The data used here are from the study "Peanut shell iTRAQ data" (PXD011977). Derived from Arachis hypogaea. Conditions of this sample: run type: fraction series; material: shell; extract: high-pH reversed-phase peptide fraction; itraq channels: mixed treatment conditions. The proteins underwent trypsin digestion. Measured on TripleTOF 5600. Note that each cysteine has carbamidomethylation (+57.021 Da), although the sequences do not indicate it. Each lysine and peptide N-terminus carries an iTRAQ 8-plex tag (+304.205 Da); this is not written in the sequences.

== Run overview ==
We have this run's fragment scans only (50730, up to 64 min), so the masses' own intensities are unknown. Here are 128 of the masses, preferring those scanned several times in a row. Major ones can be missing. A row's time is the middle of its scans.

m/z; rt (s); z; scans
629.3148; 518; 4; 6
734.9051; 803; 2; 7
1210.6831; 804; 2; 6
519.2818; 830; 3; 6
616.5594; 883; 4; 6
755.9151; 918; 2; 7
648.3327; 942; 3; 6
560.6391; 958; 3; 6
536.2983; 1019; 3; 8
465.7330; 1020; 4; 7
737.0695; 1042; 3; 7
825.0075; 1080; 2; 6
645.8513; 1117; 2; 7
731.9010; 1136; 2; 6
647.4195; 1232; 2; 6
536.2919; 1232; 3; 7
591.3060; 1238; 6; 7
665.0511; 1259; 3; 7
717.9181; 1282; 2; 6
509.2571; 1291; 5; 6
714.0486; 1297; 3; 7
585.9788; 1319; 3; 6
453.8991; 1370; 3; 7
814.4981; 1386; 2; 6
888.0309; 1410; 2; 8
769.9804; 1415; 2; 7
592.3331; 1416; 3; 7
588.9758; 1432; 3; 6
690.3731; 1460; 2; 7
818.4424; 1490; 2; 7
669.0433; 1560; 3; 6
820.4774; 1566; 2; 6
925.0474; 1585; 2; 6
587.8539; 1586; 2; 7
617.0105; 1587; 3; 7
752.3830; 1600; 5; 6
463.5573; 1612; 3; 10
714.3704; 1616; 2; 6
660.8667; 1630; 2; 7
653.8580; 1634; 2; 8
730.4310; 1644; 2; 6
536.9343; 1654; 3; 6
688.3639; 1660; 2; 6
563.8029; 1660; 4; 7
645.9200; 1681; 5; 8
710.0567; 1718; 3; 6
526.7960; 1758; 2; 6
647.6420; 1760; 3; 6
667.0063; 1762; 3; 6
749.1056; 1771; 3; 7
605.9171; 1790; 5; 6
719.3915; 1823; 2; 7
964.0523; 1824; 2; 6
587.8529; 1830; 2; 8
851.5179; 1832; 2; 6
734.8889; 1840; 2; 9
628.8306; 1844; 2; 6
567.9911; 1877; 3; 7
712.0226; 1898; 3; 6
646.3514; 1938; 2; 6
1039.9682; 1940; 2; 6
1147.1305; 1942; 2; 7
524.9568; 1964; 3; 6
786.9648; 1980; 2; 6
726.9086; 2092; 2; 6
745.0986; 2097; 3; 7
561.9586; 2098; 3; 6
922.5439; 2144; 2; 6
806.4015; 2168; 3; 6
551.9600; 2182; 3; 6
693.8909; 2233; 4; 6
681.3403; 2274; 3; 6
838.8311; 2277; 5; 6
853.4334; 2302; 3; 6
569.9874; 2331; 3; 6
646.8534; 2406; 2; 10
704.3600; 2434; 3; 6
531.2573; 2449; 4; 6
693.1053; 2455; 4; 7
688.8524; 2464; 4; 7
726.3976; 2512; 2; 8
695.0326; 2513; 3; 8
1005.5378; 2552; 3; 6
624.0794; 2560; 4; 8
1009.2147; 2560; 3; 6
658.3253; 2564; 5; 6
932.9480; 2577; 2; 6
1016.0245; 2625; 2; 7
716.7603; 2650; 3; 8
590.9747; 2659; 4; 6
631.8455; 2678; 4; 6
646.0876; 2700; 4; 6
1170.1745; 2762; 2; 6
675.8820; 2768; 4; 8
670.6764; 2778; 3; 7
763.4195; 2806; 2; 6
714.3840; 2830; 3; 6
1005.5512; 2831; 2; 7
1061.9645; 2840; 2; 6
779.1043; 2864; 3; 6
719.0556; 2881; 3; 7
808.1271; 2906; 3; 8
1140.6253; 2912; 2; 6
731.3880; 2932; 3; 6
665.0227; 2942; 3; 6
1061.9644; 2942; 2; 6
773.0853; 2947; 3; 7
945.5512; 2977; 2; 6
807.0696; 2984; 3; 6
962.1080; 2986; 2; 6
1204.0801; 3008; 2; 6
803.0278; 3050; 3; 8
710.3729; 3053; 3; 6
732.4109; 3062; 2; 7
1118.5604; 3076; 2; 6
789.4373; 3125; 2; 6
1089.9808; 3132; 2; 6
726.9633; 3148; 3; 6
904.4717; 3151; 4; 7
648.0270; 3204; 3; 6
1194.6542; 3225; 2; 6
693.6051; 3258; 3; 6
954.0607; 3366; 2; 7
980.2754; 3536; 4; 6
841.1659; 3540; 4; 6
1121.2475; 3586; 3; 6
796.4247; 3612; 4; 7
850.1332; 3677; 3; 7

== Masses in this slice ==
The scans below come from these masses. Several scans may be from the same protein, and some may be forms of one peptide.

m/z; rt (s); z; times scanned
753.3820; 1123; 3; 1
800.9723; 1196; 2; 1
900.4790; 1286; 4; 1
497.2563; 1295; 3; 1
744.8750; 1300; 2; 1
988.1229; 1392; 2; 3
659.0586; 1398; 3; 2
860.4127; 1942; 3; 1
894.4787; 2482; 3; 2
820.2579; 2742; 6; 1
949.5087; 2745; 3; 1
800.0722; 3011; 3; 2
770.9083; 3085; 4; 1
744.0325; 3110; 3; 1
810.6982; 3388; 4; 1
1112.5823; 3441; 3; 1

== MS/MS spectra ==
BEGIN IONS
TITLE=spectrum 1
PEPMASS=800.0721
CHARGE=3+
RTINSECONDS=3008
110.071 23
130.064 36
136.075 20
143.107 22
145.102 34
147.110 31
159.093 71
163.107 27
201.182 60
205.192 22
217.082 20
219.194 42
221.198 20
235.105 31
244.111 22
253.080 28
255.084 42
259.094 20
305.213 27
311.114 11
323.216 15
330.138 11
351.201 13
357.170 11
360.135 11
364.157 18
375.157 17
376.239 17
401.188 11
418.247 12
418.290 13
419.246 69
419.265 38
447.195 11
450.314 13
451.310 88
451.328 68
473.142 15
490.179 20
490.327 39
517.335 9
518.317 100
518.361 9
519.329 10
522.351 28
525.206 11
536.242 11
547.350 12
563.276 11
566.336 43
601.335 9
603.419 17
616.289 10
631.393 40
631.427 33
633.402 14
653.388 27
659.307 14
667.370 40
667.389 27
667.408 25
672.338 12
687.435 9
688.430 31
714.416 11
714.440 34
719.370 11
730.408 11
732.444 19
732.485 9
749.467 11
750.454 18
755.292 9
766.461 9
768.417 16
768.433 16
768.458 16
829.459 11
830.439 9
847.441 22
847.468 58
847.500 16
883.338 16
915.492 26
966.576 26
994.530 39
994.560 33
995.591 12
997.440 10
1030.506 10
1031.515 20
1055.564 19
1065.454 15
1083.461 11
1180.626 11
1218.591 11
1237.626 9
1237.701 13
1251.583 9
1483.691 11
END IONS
Ions assigned: immonium W = 159.093; b1 = 419.246; y1 = 451.310; a2 = 490.327; b2 = 518.317; y2 = 566.336; a3 = 603.419; b3 = 631.393; y3 = 667.389; b4-H2O = 714.440; b4 = 732.444; y4 = 768.433; b5-H2O = 829.459; b5-NH3 = 830.439; b5 = 847.468; y5 = 915.492; b6 = 994.560; y6 = 1030.506; b7 = 1180.626; y8 = 1218.591; b8 = 1237.626; b10 = 1483.691
Top hit: NVLTN[+0.9840]FWGMDFTTDK (0.99)

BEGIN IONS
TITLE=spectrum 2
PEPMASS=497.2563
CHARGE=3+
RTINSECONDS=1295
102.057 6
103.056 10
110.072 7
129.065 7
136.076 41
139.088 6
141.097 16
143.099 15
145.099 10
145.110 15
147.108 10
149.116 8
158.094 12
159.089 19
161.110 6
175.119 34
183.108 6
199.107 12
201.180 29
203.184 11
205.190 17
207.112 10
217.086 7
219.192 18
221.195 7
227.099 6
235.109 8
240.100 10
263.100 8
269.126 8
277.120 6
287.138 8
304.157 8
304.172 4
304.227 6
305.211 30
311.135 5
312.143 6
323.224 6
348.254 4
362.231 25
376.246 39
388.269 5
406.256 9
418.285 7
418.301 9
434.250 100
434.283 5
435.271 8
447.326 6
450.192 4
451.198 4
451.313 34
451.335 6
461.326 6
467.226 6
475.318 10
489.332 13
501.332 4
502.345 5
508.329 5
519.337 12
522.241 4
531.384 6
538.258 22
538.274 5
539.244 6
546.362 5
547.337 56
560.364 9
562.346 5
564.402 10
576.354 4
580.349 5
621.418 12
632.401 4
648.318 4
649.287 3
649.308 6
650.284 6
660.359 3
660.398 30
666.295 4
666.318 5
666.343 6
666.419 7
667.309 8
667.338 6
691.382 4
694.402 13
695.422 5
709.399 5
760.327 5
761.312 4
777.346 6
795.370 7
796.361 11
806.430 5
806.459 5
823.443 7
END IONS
Ions assigned: immonium Y = 136.076; y1-NH3 = 158.094; y1 = 175.119; y2-NH3 = 287.138; y2 = 304.157; tag ion = 305.211; a1 = 406.256; b1 = 434.250; y3-NH3 = 450.192; y3 = 467.226; a2 = 519.337; y4 = 538.258; b2 = 547.337; y5-H2O = 648.318; y5-NH3 = 649.287; y5-NH3 13C = 650.284; y5 = 666.318; a3 = 666.419; b3 = 694.402; y6-H2O = 777.346; y6 = 795.370; b4 = 823.443
Top hit: ELFEQAYER isolated at M+1 (0.99)

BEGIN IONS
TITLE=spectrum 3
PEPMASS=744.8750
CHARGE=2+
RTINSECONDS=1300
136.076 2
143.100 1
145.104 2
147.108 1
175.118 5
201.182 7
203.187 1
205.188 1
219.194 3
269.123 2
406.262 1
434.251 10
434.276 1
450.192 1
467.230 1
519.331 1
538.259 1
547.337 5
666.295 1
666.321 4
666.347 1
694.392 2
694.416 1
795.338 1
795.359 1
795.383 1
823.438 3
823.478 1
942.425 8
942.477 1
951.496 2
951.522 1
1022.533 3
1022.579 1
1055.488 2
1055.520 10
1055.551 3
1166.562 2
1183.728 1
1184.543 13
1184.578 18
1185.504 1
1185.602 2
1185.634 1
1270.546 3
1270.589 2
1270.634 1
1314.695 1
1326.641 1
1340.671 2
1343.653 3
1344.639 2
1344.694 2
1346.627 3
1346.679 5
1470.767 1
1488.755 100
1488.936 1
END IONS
Ions assigned: immonium Y = 136.076; y1 = 175.118; a1 = 406.262; b1 = 434.251; y3-NH3 = 450.192; y3 = 467.230; y4 = 538.259; b2 = 547.337; y5 = 666.321; b3 = 694.416; y6 = 795.359; b4 = 823.438; y7 = 942.425; b5 = 951.522; b6 = 1022.533; y8 = 1055.520; b7 = 1185.602; precursor = 1488.755
Top hit: ELFEQAYER (0.99)

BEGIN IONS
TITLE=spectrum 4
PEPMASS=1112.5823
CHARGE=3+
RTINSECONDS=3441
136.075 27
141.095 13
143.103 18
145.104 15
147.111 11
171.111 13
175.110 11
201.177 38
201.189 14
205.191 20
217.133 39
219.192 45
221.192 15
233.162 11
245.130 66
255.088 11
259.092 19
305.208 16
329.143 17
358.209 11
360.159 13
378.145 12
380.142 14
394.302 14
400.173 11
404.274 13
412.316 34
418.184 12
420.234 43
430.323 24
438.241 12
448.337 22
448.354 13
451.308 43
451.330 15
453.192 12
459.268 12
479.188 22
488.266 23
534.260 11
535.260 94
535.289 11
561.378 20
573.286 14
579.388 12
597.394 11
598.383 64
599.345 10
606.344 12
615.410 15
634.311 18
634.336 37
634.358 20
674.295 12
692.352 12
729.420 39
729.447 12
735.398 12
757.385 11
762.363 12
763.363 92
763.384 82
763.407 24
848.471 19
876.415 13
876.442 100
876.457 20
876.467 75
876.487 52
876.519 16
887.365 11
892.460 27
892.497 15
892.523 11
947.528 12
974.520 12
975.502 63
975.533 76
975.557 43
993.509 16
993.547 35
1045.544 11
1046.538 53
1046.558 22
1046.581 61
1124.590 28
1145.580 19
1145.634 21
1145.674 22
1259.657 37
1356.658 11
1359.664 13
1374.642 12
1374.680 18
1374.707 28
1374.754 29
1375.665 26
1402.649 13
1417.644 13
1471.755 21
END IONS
Ions assigned: immonium Y = 136.075; int(VND) = 329.143; int(PFI) = 358.209; int(TDY) = 380.142; b1 = 420.234; y4-NH3++ = 438.241; y5-H2O++ = 488.266; b2 = 535.260; y2 = 598.383; a3 = 606.344; b3 = 634.336; y3 = 729.420; b4 = 763.384; a5 = 848.471; b5 = 876.457; y4 = 892.497; a6 = 947.528; b6 = 975.533; y5 = 993.547; b7 = 1046.558; y6 = 1124.590; y16++ = 1145.580; b8 = 1145.634; b9 = 1259.657; b10 = 1374.707; y8 = 1402.649; b11 = 1471.755
Top hit: DDVELVAVNDPFITTDYMTYMFK (0.99)

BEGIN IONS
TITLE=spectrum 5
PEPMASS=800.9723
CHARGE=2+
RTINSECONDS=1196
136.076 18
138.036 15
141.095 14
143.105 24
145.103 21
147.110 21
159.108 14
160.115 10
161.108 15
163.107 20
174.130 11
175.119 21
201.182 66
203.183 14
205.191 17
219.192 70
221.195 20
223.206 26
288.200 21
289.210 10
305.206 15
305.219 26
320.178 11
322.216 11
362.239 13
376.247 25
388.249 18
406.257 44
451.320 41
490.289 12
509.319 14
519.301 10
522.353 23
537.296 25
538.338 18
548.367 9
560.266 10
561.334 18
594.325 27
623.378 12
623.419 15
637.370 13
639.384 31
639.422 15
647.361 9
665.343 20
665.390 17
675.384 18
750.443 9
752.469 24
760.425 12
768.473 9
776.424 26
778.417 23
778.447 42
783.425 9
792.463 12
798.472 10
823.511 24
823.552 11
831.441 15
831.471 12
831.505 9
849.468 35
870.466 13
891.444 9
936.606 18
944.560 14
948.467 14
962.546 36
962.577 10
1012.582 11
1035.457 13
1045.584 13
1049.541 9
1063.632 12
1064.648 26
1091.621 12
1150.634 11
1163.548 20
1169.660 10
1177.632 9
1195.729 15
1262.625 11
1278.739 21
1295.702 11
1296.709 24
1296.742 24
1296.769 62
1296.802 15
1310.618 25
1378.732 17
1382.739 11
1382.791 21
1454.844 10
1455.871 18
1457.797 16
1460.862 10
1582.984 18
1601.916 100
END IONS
Ions assigned: b1 = 406.257; y1 = 451.320; b2 = 537.296; y2 = 538.338; b3 = 594.325; y3 = 639.384; b4-H2O = 647.361; b4 = 665.343; a5 = 750.443; y4 = 752.469; b5-H2O = 760.425; b5 = 778.447; precursor-NH3++ = 792.463; y5 = 823.511; b6-H2O = 831.471; b6 = 849.468; y6 = 936.606; b7-H2O = 944.560; b7 = 962.577; b8-H2O = 1045.584; b8 = 1063.632; y8 = 1064.648; b9 = 1150.634
Top hit: TMGALALTSK (0.99)

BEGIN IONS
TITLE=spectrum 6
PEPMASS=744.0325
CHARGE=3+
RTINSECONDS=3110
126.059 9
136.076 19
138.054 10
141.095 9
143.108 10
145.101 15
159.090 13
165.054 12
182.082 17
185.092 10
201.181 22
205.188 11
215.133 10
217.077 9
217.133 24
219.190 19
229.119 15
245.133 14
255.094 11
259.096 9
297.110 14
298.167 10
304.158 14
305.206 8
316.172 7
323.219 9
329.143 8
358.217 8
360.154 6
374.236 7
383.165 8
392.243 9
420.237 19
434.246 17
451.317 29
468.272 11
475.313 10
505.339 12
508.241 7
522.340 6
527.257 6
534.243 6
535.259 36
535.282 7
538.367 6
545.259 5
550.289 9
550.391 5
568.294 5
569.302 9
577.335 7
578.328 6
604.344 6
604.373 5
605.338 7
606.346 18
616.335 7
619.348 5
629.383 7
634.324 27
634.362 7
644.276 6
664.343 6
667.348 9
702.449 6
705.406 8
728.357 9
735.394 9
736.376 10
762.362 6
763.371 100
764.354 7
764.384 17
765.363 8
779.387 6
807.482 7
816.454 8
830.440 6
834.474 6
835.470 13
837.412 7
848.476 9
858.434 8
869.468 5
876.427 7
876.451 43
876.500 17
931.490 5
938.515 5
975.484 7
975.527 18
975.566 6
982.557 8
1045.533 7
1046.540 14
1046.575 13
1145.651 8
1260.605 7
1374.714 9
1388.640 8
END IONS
Against scan 4, the neutral mass is about 1105.65 Da lighter. Shared peaks include that scan's b2, b3, b4, b5, b6, b7, b8 and b10.
Ions assigned: immonium Y = 136.076; y1 = 182.082; y2 = 297.110; int(VND) = 329.143; int(DPF) = 360.154; a1 = 392.243; b1 = 420.237; b2 = 535.259; a3 = 606.346; b3-H2O = 616.335; b3 = 634.324; b4 = 763.371; b5-H2O = 858.434; b5 = 876.451; b6 = 975.527; b7 = 1046.575; b8 = 1145.651; b10 = 1374.714
Top hit: DDVELVAVNDPFITTDY (0.99)

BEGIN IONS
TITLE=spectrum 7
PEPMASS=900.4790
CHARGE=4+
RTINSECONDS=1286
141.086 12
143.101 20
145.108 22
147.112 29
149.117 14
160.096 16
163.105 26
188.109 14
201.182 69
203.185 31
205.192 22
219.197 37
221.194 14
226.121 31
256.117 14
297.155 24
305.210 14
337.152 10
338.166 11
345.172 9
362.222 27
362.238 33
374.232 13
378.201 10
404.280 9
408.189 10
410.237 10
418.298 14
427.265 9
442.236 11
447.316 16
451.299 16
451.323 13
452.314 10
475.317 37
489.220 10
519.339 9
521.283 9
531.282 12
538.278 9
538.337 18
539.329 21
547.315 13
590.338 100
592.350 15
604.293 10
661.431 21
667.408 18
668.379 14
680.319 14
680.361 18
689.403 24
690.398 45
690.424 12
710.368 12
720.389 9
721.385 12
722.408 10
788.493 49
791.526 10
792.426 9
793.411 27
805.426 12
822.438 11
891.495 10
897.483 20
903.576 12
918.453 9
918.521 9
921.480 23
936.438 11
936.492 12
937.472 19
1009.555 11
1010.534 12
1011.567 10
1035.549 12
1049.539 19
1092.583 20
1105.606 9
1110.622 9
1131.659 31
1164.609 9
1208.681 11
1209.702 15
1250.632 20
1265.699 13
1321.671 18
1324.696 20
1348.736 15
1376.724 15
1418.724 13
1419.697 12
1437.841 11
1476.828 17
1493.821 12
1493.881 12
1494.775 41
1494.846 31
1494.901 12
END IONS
Ions assigned: y11-NH3++ = 538.278; y5 = 547.315; b4 = 680.361; y7 = 721.385; y8 = 822.438; y9-H2O = 918.453; b6 = 921.480; y9 = 936.492; y10 = 1035.549; b7 = 1049.539; y11 = 1092.583; y13 = 1250.632; y14 = 1321.671; b10 = 1376.724; y15 = 1418.724
Top hit: SSSNIQQQAQPQALQPGLPASAGVNTSSATLSR (0.90)

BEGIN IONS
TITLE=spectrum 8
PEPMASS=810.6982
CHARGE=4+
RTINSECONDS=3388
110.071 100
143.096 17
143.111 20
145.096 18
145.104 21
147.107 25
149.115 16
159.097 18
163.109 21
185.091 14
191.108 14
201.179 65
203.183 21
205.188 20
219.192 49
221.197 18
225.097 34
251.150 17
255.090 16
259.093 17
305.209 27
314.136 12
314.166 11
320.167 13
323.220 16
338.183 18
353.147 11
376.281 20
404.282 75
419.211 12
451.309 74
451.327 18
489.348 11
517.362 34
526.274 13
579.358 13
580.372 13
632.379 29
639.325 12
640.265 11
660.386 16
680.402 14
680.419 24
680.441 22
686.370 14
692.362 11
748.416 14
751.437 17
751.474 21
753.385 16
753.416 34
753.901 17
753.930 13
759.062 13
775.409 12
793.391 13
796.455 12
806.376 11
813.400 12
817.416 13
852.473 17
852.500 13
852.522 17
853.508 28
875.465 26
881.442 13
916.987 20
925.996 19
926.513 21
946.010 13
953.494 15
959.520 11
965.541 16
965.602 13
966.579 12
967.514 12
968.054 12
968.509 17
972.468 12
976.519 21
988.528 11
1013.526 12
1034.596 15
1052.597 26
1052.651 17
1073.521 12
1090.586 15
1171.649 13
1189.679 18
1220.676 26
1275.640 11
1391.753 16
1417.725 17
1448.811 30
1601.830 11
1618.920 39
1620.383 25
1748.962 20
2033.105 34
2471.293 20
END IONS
Ions assigned: immonium H = 110.071; tag ion = 305.209; a1 = 376.281; b1 = 404.282; y1 = 451.309; b2 = 517.362; b3 = 632.379; b9++ = 660.386; y3 = 680.419; y4 = 751.474; b11++ = 753.416; b18+++ = 759.062; y5 = 852.500; b13++ = 875.465; b14-H2O++ = 916.987; b14++ = 925.996; y6 = 965.602; b15-H2O++ = 967.514; b15++ = 976.519; y7-H2O = 1034.596; b7-NH3 = 1090.586; y8-H2O = 1171.649; y8 = 1189.679; b8 = 1220.676; b10 = 1448.811; b12 = 1618.920; precursor++ = 1620.383; b16-H2O = 2033.105; b20-H2O = 2471.293
Top hit: VIN[+0.9840]DRFGIVEGLMTTVHSITATQK (0.95)

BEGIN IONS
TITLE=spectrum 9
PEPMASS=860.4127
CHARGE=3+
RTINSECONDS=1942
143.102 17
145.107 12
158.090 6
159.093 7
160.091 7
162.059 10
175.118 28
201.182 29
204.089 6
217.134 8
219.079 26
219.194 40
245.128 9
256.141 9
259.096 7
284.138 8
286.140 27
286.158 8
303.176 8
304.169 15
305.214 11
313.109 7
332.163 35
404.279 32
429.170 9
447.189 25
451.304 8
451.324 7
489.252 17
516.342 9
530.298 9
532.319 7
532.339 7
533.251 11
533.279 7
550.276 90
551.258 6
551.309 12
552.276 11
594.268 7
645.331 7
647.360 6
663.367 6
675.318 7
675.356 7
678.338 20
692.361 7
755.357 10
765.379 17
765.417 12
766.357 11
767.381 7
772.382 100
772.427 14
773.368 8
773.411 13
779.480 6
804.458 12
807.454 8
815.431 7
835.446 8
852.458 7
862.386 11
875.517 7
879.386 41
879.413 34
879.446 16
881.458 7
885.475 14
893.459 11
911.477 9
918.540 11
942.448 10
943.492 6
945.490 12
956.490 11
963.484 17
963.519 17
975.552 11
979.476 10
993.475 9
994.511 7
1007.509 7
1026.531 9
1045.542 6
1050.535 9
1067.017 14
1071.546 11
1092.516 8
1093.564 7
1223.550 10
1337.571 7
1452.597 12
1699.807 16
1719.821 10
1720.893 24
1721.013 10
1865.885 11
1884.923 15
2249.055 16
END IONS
Ions assigned: y1-NH3 = 158.090; immonium W = 159.093; y1 = 175.118; y3++ = 245.128; y2 = 303.176; tag ion = 305.214; b1 = 404.279; y3 = 489.252; b2 = 532.339; b3 = 647.360; y5-NH3 = 755.357; y5 = 772.382; a5 = 807.454; b5 = 835.446; y6 = 885.475; b6-H2O = 945.490; b6 = 963.519; b7 = 1050.535; y8 = 1071.546
Top hit: VQDSTQSNGDGDDALPWWQR (0.99)

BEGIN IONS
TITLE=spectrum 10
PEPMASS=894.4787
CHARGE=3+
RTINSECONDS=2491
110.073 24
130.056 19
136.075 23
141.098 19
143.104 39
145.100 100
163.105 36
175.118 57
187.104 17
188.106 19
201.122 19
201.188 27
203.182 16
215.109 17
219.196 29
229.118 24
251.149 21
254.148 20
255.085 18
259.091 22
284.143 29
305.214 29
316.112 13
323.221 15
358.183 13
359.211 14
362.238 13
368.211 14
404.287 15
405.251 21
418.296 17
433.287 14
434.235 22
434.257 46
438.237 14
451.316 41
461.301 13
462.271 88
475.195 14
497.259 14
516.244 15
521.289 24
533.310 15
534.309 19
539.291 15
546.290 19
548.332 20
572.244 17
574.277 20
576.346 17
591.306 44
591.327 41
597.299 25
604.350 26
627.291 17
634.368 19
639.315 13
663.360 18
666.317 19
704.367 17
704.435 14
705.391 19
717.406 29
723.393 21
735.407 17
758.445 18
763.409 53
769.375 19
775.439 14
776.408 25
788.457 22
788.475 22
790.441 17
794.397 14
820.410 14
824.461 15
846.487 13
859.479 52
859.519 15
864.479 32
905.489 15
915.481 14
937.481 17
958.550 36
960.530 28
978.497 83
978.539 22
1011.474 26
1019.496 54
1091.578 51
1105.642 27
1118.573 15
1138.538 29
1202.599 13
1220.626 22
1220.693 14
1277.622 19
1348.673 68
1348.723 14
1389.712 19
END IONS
Ions assigned: immonium Y = 136.075; y1 = 175.118; y4 = 434.235; a3 = 576.346; y5 = 597.299; y13-NH3++ = 666.317; b4 = 717.406; b5 = 788.457; b6 = 859.479; b7 = 958.550; b8 = 1105.642; y11 = 1138.538; y13 = 1348.673
Top hit: QGNIAAVFVEPIQGEGGIYSATR (0.90)

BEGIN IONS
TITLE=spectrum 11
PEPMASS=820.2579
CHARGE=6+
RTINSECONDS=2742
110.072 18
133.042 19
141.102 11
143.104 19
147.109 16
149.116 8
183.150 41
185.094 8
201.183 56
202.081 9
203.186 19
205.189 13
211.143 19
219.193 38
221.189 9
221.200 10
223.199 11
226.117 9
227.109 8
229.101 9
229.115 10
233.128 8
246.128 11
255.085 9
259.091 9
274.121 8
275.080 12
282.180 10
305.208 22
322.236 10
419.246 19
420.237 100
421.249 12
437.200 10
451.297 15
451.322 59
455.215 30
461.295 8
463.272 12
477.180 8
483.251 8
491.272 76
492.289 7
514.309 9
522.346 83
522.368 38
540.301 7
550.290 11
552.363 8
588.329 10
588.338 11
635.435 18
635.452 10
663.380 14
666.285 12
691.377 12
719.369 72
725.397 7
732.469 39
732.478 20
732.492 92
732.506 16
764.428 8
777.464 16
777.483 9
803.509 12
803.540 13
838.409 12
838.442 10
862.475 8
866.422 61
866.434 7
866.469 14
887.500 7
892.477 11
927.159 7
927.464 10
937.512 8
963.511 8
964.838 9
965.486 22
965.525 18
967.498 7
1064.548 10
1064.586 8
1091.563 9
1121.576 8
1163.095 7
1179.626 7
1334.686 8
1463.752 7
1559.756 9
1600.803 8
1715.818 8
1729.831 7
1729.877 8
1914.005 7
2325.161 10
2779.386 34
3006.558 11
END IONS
Ions assigned: immonium H = 110.072; immonium C(cam) = 133.042; int(LAP) = 282.180; b1 = 420.237; y1 = 451.322; int(PELD) = 455.215; b2 = 491.272; y2 = 522.346; b3 = 588.329; y3 = 635.435; a4 = 691.377; b4 = 719.369; y4 = 732.492; y5 = 803.540; a5 = 838.442; int(HEYK) = 862.475; b5 = 866.434; b19+++ = 927.159; a6 = 937.512; b20+++ = 964.838; b6 = 965.525; b7 = 1064.586; b8 = 1121.576; b15++ = 1163.095; b10 = 1334.686; b11 = 1463.752; b12 = 1600.803; b13 = 1729.831; b19 = 2779.386
Top hit: DAPMFVVGVNEHEYKPELDIISNASCTTNCLAPLAK (0.99)

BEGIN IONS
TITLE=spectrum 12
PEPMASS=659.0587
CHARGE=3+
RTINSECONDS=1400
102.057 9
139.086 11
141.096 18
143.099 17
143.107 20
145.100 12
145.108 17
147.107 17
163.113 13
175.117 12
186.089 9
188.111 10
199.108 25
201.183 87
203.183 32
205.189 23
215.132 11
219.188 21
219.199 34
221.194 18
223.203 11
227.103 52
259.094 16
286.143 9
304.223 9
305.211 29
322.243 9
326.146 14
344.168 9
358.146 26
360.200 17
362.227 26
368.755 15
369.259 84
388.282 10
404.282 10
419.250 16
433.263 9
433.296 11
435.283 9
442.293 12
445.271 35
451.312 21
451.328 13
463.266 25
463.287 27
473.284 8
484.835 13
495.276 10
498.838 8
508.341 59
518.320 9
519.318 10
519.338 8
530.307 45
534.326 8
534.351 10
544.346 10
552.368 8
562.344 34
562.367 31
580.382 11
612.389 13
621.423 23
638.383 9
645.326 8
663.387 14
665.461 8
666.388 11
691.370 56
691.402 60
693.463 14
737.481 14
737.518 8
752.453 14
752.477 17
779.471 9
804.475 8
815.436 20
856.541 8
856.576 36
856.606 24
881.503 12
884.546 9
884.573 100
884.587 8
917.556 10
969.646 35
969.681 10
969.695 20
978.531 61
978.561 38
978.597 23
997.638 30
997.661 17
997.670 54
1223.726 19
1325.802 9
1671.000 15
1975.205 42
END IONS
Ions assigned: tag ion = 305.211; b1++ = 369.259; y1 = 451.312; y2 = 508.341; b5++ = 612.389; y3 = 621.423; b1 = 737.518; y4 = 752.453; a2 = 856.576; y5 = 881.503; b2 = 884.587; a3 = 969.681; y6 = 978.561; b3 = 997.661; precursor = 1975.205
Top hit: KFIPEMIGK (0.99)

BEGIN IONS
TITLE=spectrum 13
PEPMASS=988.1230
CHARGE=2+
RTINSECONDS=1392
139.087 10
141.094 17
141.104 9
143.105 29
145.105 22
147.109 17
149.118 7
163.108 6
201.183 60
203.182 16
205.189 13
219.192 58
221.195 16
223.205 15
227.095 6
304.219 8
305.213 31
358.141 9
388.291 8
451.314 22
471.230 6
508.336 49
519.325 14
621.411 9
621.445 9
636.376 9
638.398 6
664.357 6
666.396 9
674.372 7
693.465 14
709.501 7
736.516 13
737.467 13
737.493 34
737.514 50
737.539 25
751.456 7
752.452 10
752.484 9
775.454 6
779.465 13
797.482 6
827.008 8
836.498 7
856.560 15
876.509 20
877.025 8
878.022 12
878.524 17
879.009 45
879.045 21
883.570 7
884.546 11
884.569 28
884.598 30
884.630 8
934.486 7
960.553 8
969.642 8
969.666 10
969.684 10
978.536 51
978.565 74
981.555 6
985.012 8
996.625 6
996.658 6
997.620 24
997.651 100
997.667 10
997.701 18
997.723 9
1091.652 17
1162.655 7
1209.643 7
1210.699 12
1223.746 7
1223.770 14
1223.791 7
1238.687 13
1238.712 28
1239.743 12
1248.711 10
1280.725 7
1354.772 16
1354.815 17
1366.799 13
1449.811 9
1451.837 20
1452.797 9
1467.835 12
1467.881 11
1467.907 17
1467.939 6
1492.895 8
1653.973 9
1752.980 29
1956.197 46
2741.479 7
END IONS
The same neutral mass as scan 12, at another charge and at about the same time. The peaks in common include scan 12's b1, b2, b3, y1, y2, y3, y4 and y6.
Ions assigned: tag ion = 305.213; int(PEM) = 358.141; y1 = 451.314; int(IPEM) = 471.230; y2 = 508.336; y3 = 621.411; b1 = 737.514; y4 = 752.452; b2 = 884.569; y6-H2O = 960.553; a3 = 969.666; y6 = 978.565; b3 = 997.667; y7 = 1091.652; b5 = 1223.770; y8 = 1238.712; b6 = 1354.815; b7 = 1467.881
Top hit: KFIPEMIGK (0.99)

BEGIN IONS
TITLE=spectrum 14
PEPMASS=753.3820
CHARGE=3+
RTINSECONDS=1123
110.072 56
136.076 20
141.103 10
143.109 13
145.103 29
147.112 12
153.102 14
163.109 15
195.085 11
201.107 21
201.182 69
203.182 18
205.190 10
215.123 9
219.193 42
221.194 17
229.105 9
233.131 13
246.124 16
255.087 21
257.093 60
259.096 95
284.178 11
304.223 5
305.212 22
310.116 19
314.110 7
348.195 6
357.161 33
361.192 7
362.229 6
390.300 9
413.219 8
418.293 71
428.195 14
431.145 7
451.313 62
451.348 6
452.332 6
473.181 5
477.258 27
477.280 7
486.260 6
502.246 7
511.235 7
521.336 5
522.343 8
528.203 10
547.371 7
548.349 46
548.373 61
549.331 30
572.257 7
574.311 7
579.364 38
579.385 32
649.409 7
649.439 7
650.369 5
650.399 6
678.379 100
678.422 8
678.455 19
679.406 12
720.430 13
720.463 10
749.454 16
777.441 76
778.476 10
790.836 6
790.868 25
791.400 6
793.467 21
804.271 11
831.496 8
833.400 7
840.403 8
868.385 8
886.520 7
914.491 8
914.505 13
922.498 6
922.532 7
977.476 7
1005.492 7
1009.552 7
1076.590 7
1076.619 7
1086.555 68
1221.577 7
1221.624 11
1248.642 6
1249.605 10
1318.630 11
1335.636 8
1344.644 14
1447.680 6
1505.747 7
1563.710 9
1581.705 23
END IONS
Ions assigned: immonium H = 110.072; immonium Y = 136.076; tag ion = 305.212; a1 = 390.300; b1 = 418.293; y1 = 451.313; b6-H2O++ = 477.258; b6++ = 486.260; a2 = 521.336; y2 = 522.343; b2 = 549.331; y3 = 579.385; a3 = 650.369; b3 = 678.379; y4 = 678.455; b4 = 777.441; b11++ = 790.868; y5 = 793.467; b12++ = 840.403; b5 = 914.505; y6 = 922.498; y7 = 1009.552; b7 = 1086.555; b8 = 1249.605; b9-H2O = 1318.630; y10 = 1344.644; b10-H2O = 1447.680
Top hit: LMEVHGDYSEDVGAK (0.99)

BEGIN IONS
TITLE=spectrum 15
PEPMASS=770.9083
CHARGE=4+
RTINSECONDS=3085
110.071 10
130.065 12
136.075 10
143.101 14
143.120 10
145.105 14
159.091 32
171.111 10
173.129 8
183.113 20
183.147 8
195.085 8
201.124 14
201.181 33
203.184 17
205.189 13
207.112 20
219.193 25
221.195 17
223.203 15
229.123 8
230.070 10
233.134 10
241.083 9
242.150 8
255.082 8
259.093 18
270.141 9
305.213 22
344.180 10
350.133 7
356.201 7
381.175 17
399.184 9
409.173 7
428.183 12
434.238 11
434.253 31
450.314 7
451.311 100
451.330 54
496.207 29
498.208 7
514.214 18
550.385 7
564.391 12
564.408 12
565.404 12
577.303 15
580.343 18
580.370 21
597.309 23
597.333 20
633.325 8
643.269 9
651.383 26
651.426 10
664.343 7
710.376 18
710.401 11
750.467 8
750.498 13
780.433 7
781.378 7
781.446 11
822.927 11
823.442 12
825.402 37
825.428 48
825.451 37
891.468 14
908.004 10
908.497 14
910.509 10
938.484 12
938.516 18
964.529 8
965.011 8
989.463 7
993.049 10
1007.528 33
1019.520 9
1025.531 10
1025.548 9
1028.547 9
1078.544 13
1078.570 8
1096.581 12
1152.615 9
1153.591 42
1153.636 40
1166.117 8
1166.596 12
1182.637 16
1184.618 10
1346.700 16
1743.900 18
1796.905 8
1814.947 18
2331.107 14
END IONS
Ions assigned: immonium H = 110.071; immonium Y = 136.075; immonium W = 159.091; int(AGI) = 242.150; tag ion = 305.213; b1 = 434.253; y1 = 451.311; y2 = 564.408; b2 = 597.309; b3 = 710.401; y3 = 750.467; y12++ = 822.927; b4 = 825.428; y14++ = 908.004; a5 = 910.509; b5 = 938.516; y15++ = 964.529; b16++ = 965.011; y16++ = 993.049; b6-H2O = 1007.528; b6 = 1025.548; y17++ = 1028.547; b7-H2O = 1078.570; b7 = 1096.581; y7 = 1152.615; b8 = 1153.591; y9 = 1346.700; y13 = 1743.900; y14 = 1814.947
Top hit: EYLDLSAGIAVNALGHGDTEWLK (0.99)

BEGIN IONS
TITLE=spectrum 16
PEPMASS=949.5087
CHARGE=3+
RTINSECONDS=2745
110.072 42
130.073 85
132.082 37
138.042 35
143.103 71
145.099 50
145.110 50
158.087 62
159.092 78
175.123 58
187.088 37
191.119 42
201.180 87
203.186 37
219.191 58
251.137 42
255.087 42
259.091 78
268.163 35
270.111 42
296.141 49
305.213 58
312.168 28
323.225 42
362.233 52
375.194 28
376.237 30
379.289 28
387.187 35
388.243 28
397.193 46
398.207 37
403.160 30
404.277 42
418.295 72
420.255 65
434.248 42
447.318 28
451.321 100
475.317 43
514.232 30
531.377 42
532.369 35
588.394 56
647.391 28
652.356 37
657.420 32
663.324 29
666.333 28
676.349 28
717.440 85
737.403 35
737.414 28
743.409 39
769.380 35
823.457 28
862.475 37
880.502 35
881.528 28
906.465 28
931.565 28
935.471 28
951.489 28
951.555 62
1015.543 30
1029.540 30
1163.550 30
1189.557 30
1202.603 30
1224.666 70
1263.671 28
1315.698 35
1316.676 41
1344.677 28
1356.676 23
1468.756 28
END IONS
Ions assigned: immonium H = 110.072; immonium W = 159.092; tag ion = 305.213; b1 = 362.233; a2 = 447.318; y1 = 451.321; b2 = 475.317; b3 = 588.394; b4 = 717.440; y3 = 743.409; b5 = 880.502; b6 = 951.555; y7 = 1202.603; b8 = 1224.666; y10-NH3 = 1468.756
Top hit: GLLEYAWSHAVISDEQYEK (0.99)

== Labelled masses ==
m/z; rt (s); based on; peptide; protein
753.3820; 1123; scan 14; LMEVHGDYSEDVGAK; a variant or close relative of Small ribosomal subunit protein eS1 (A0A444Z7M9)
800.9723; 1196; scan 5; TMGALALTSK; acetylornithine transaminase (A0A444XDG6)
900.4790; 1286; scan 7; SSSNIQQQAQPQALQPGLPASAGVNTSSATLSR; Peroxisomal membrane protein PEX14 (A0A445AUI3)
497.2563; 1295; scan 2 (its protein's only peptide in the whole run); ELFEQAYER isolated at M+1; Small ribosomal subunit protein bS1c (A0A444ZEA1) (rests on one peptide)
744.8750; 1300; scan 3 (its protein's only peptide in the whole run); ELFEQAYER; Small ribosomal subunit protein bS1c (A0A444ZEA1) (rests on one peptide)
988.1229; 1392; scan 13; KFIPEMIGK; Small ribosomal subunit protein eS1 (A0A444Z7M9)
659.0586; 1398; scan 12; KFIPEMIGK; Small ribosomal subunit protein eS1 (A0A444Z7M9)
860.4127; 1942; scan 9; VQDSTQSNGDGDDALPWWQR; Peroxisomal membrane protein PEX14 (A0A445AUI3)
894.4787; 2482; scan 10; QGNIAAVFVEPIQGEGGIYSATR; acetylornithine transaminase (A0A444XDG6)
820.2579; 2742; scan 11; DAPMFVVGVNEHEYKPELDIISNASCTTNCLAPLAK; Glyceraldehyde-3-phosphate dehydrogenase (A0A444XWG6)
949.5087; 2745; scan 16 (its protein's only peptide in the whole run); GLLEYAWSHAVISDEQYEK; Carboxypeptidase (A0A445EME4) (rests on one peptide)
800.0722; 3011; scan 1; NVLTN[+0.9840]FWGMDFTTDK; Small ribosomal subunit protein eS1 (A0A444Z7M9)
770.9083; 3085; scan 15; EYLDLSAGIAVNALGHGDTEWLK; acetylornithine transaminase (A0A444XDG6)
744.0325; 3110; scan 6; DDVELVAVNDPFITTDY; Glyceraldehyde-3-phosphate dehydrogenase (A0A444XWG6)
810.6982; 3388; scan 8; VIN[+0.9840]DRFGIVEGLMTTVHSITATQK; Glyceraldehyde-3-phosphate dehydrogenase (A0A444XWG6)
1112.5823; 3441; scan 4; DDVELVAVNDPFITTDYMTYMFK; Glyceraldehyde-3-phosphate dehydrogenase (A0A444XWG6)

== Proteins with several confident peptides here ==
- Scans 1, 12, 13 and 14: 3 peptides of Small ribosomal subunit protein eS1 (Ahy_A05g024953, A0A444Z7M9) or of its close relatives.
- Scans 4, 6, 8 and 11: 4 peptides of Glyceraldehyde-3-phosphate dehydrogenase (Ahy_B08g088981, A0A444XWG6). These scans cover residues 26-48 and 129-188 of its 336 residues.
- Scans 5, 10 and 15: 3 peptides of acetylornithine transaminase (Ahy_B09g095321, A0A444XDG6). These scans cover residues 106-128, 211-220 and 251-273 of its 473 residues.
- Scans 7 and 9: 2 peptides of Peroxisomal membrane protein PEX14 (Ahy_B01g054842, A0A445AUI3). These scans cover residues 114-146 and 359-378 of its 493 residues.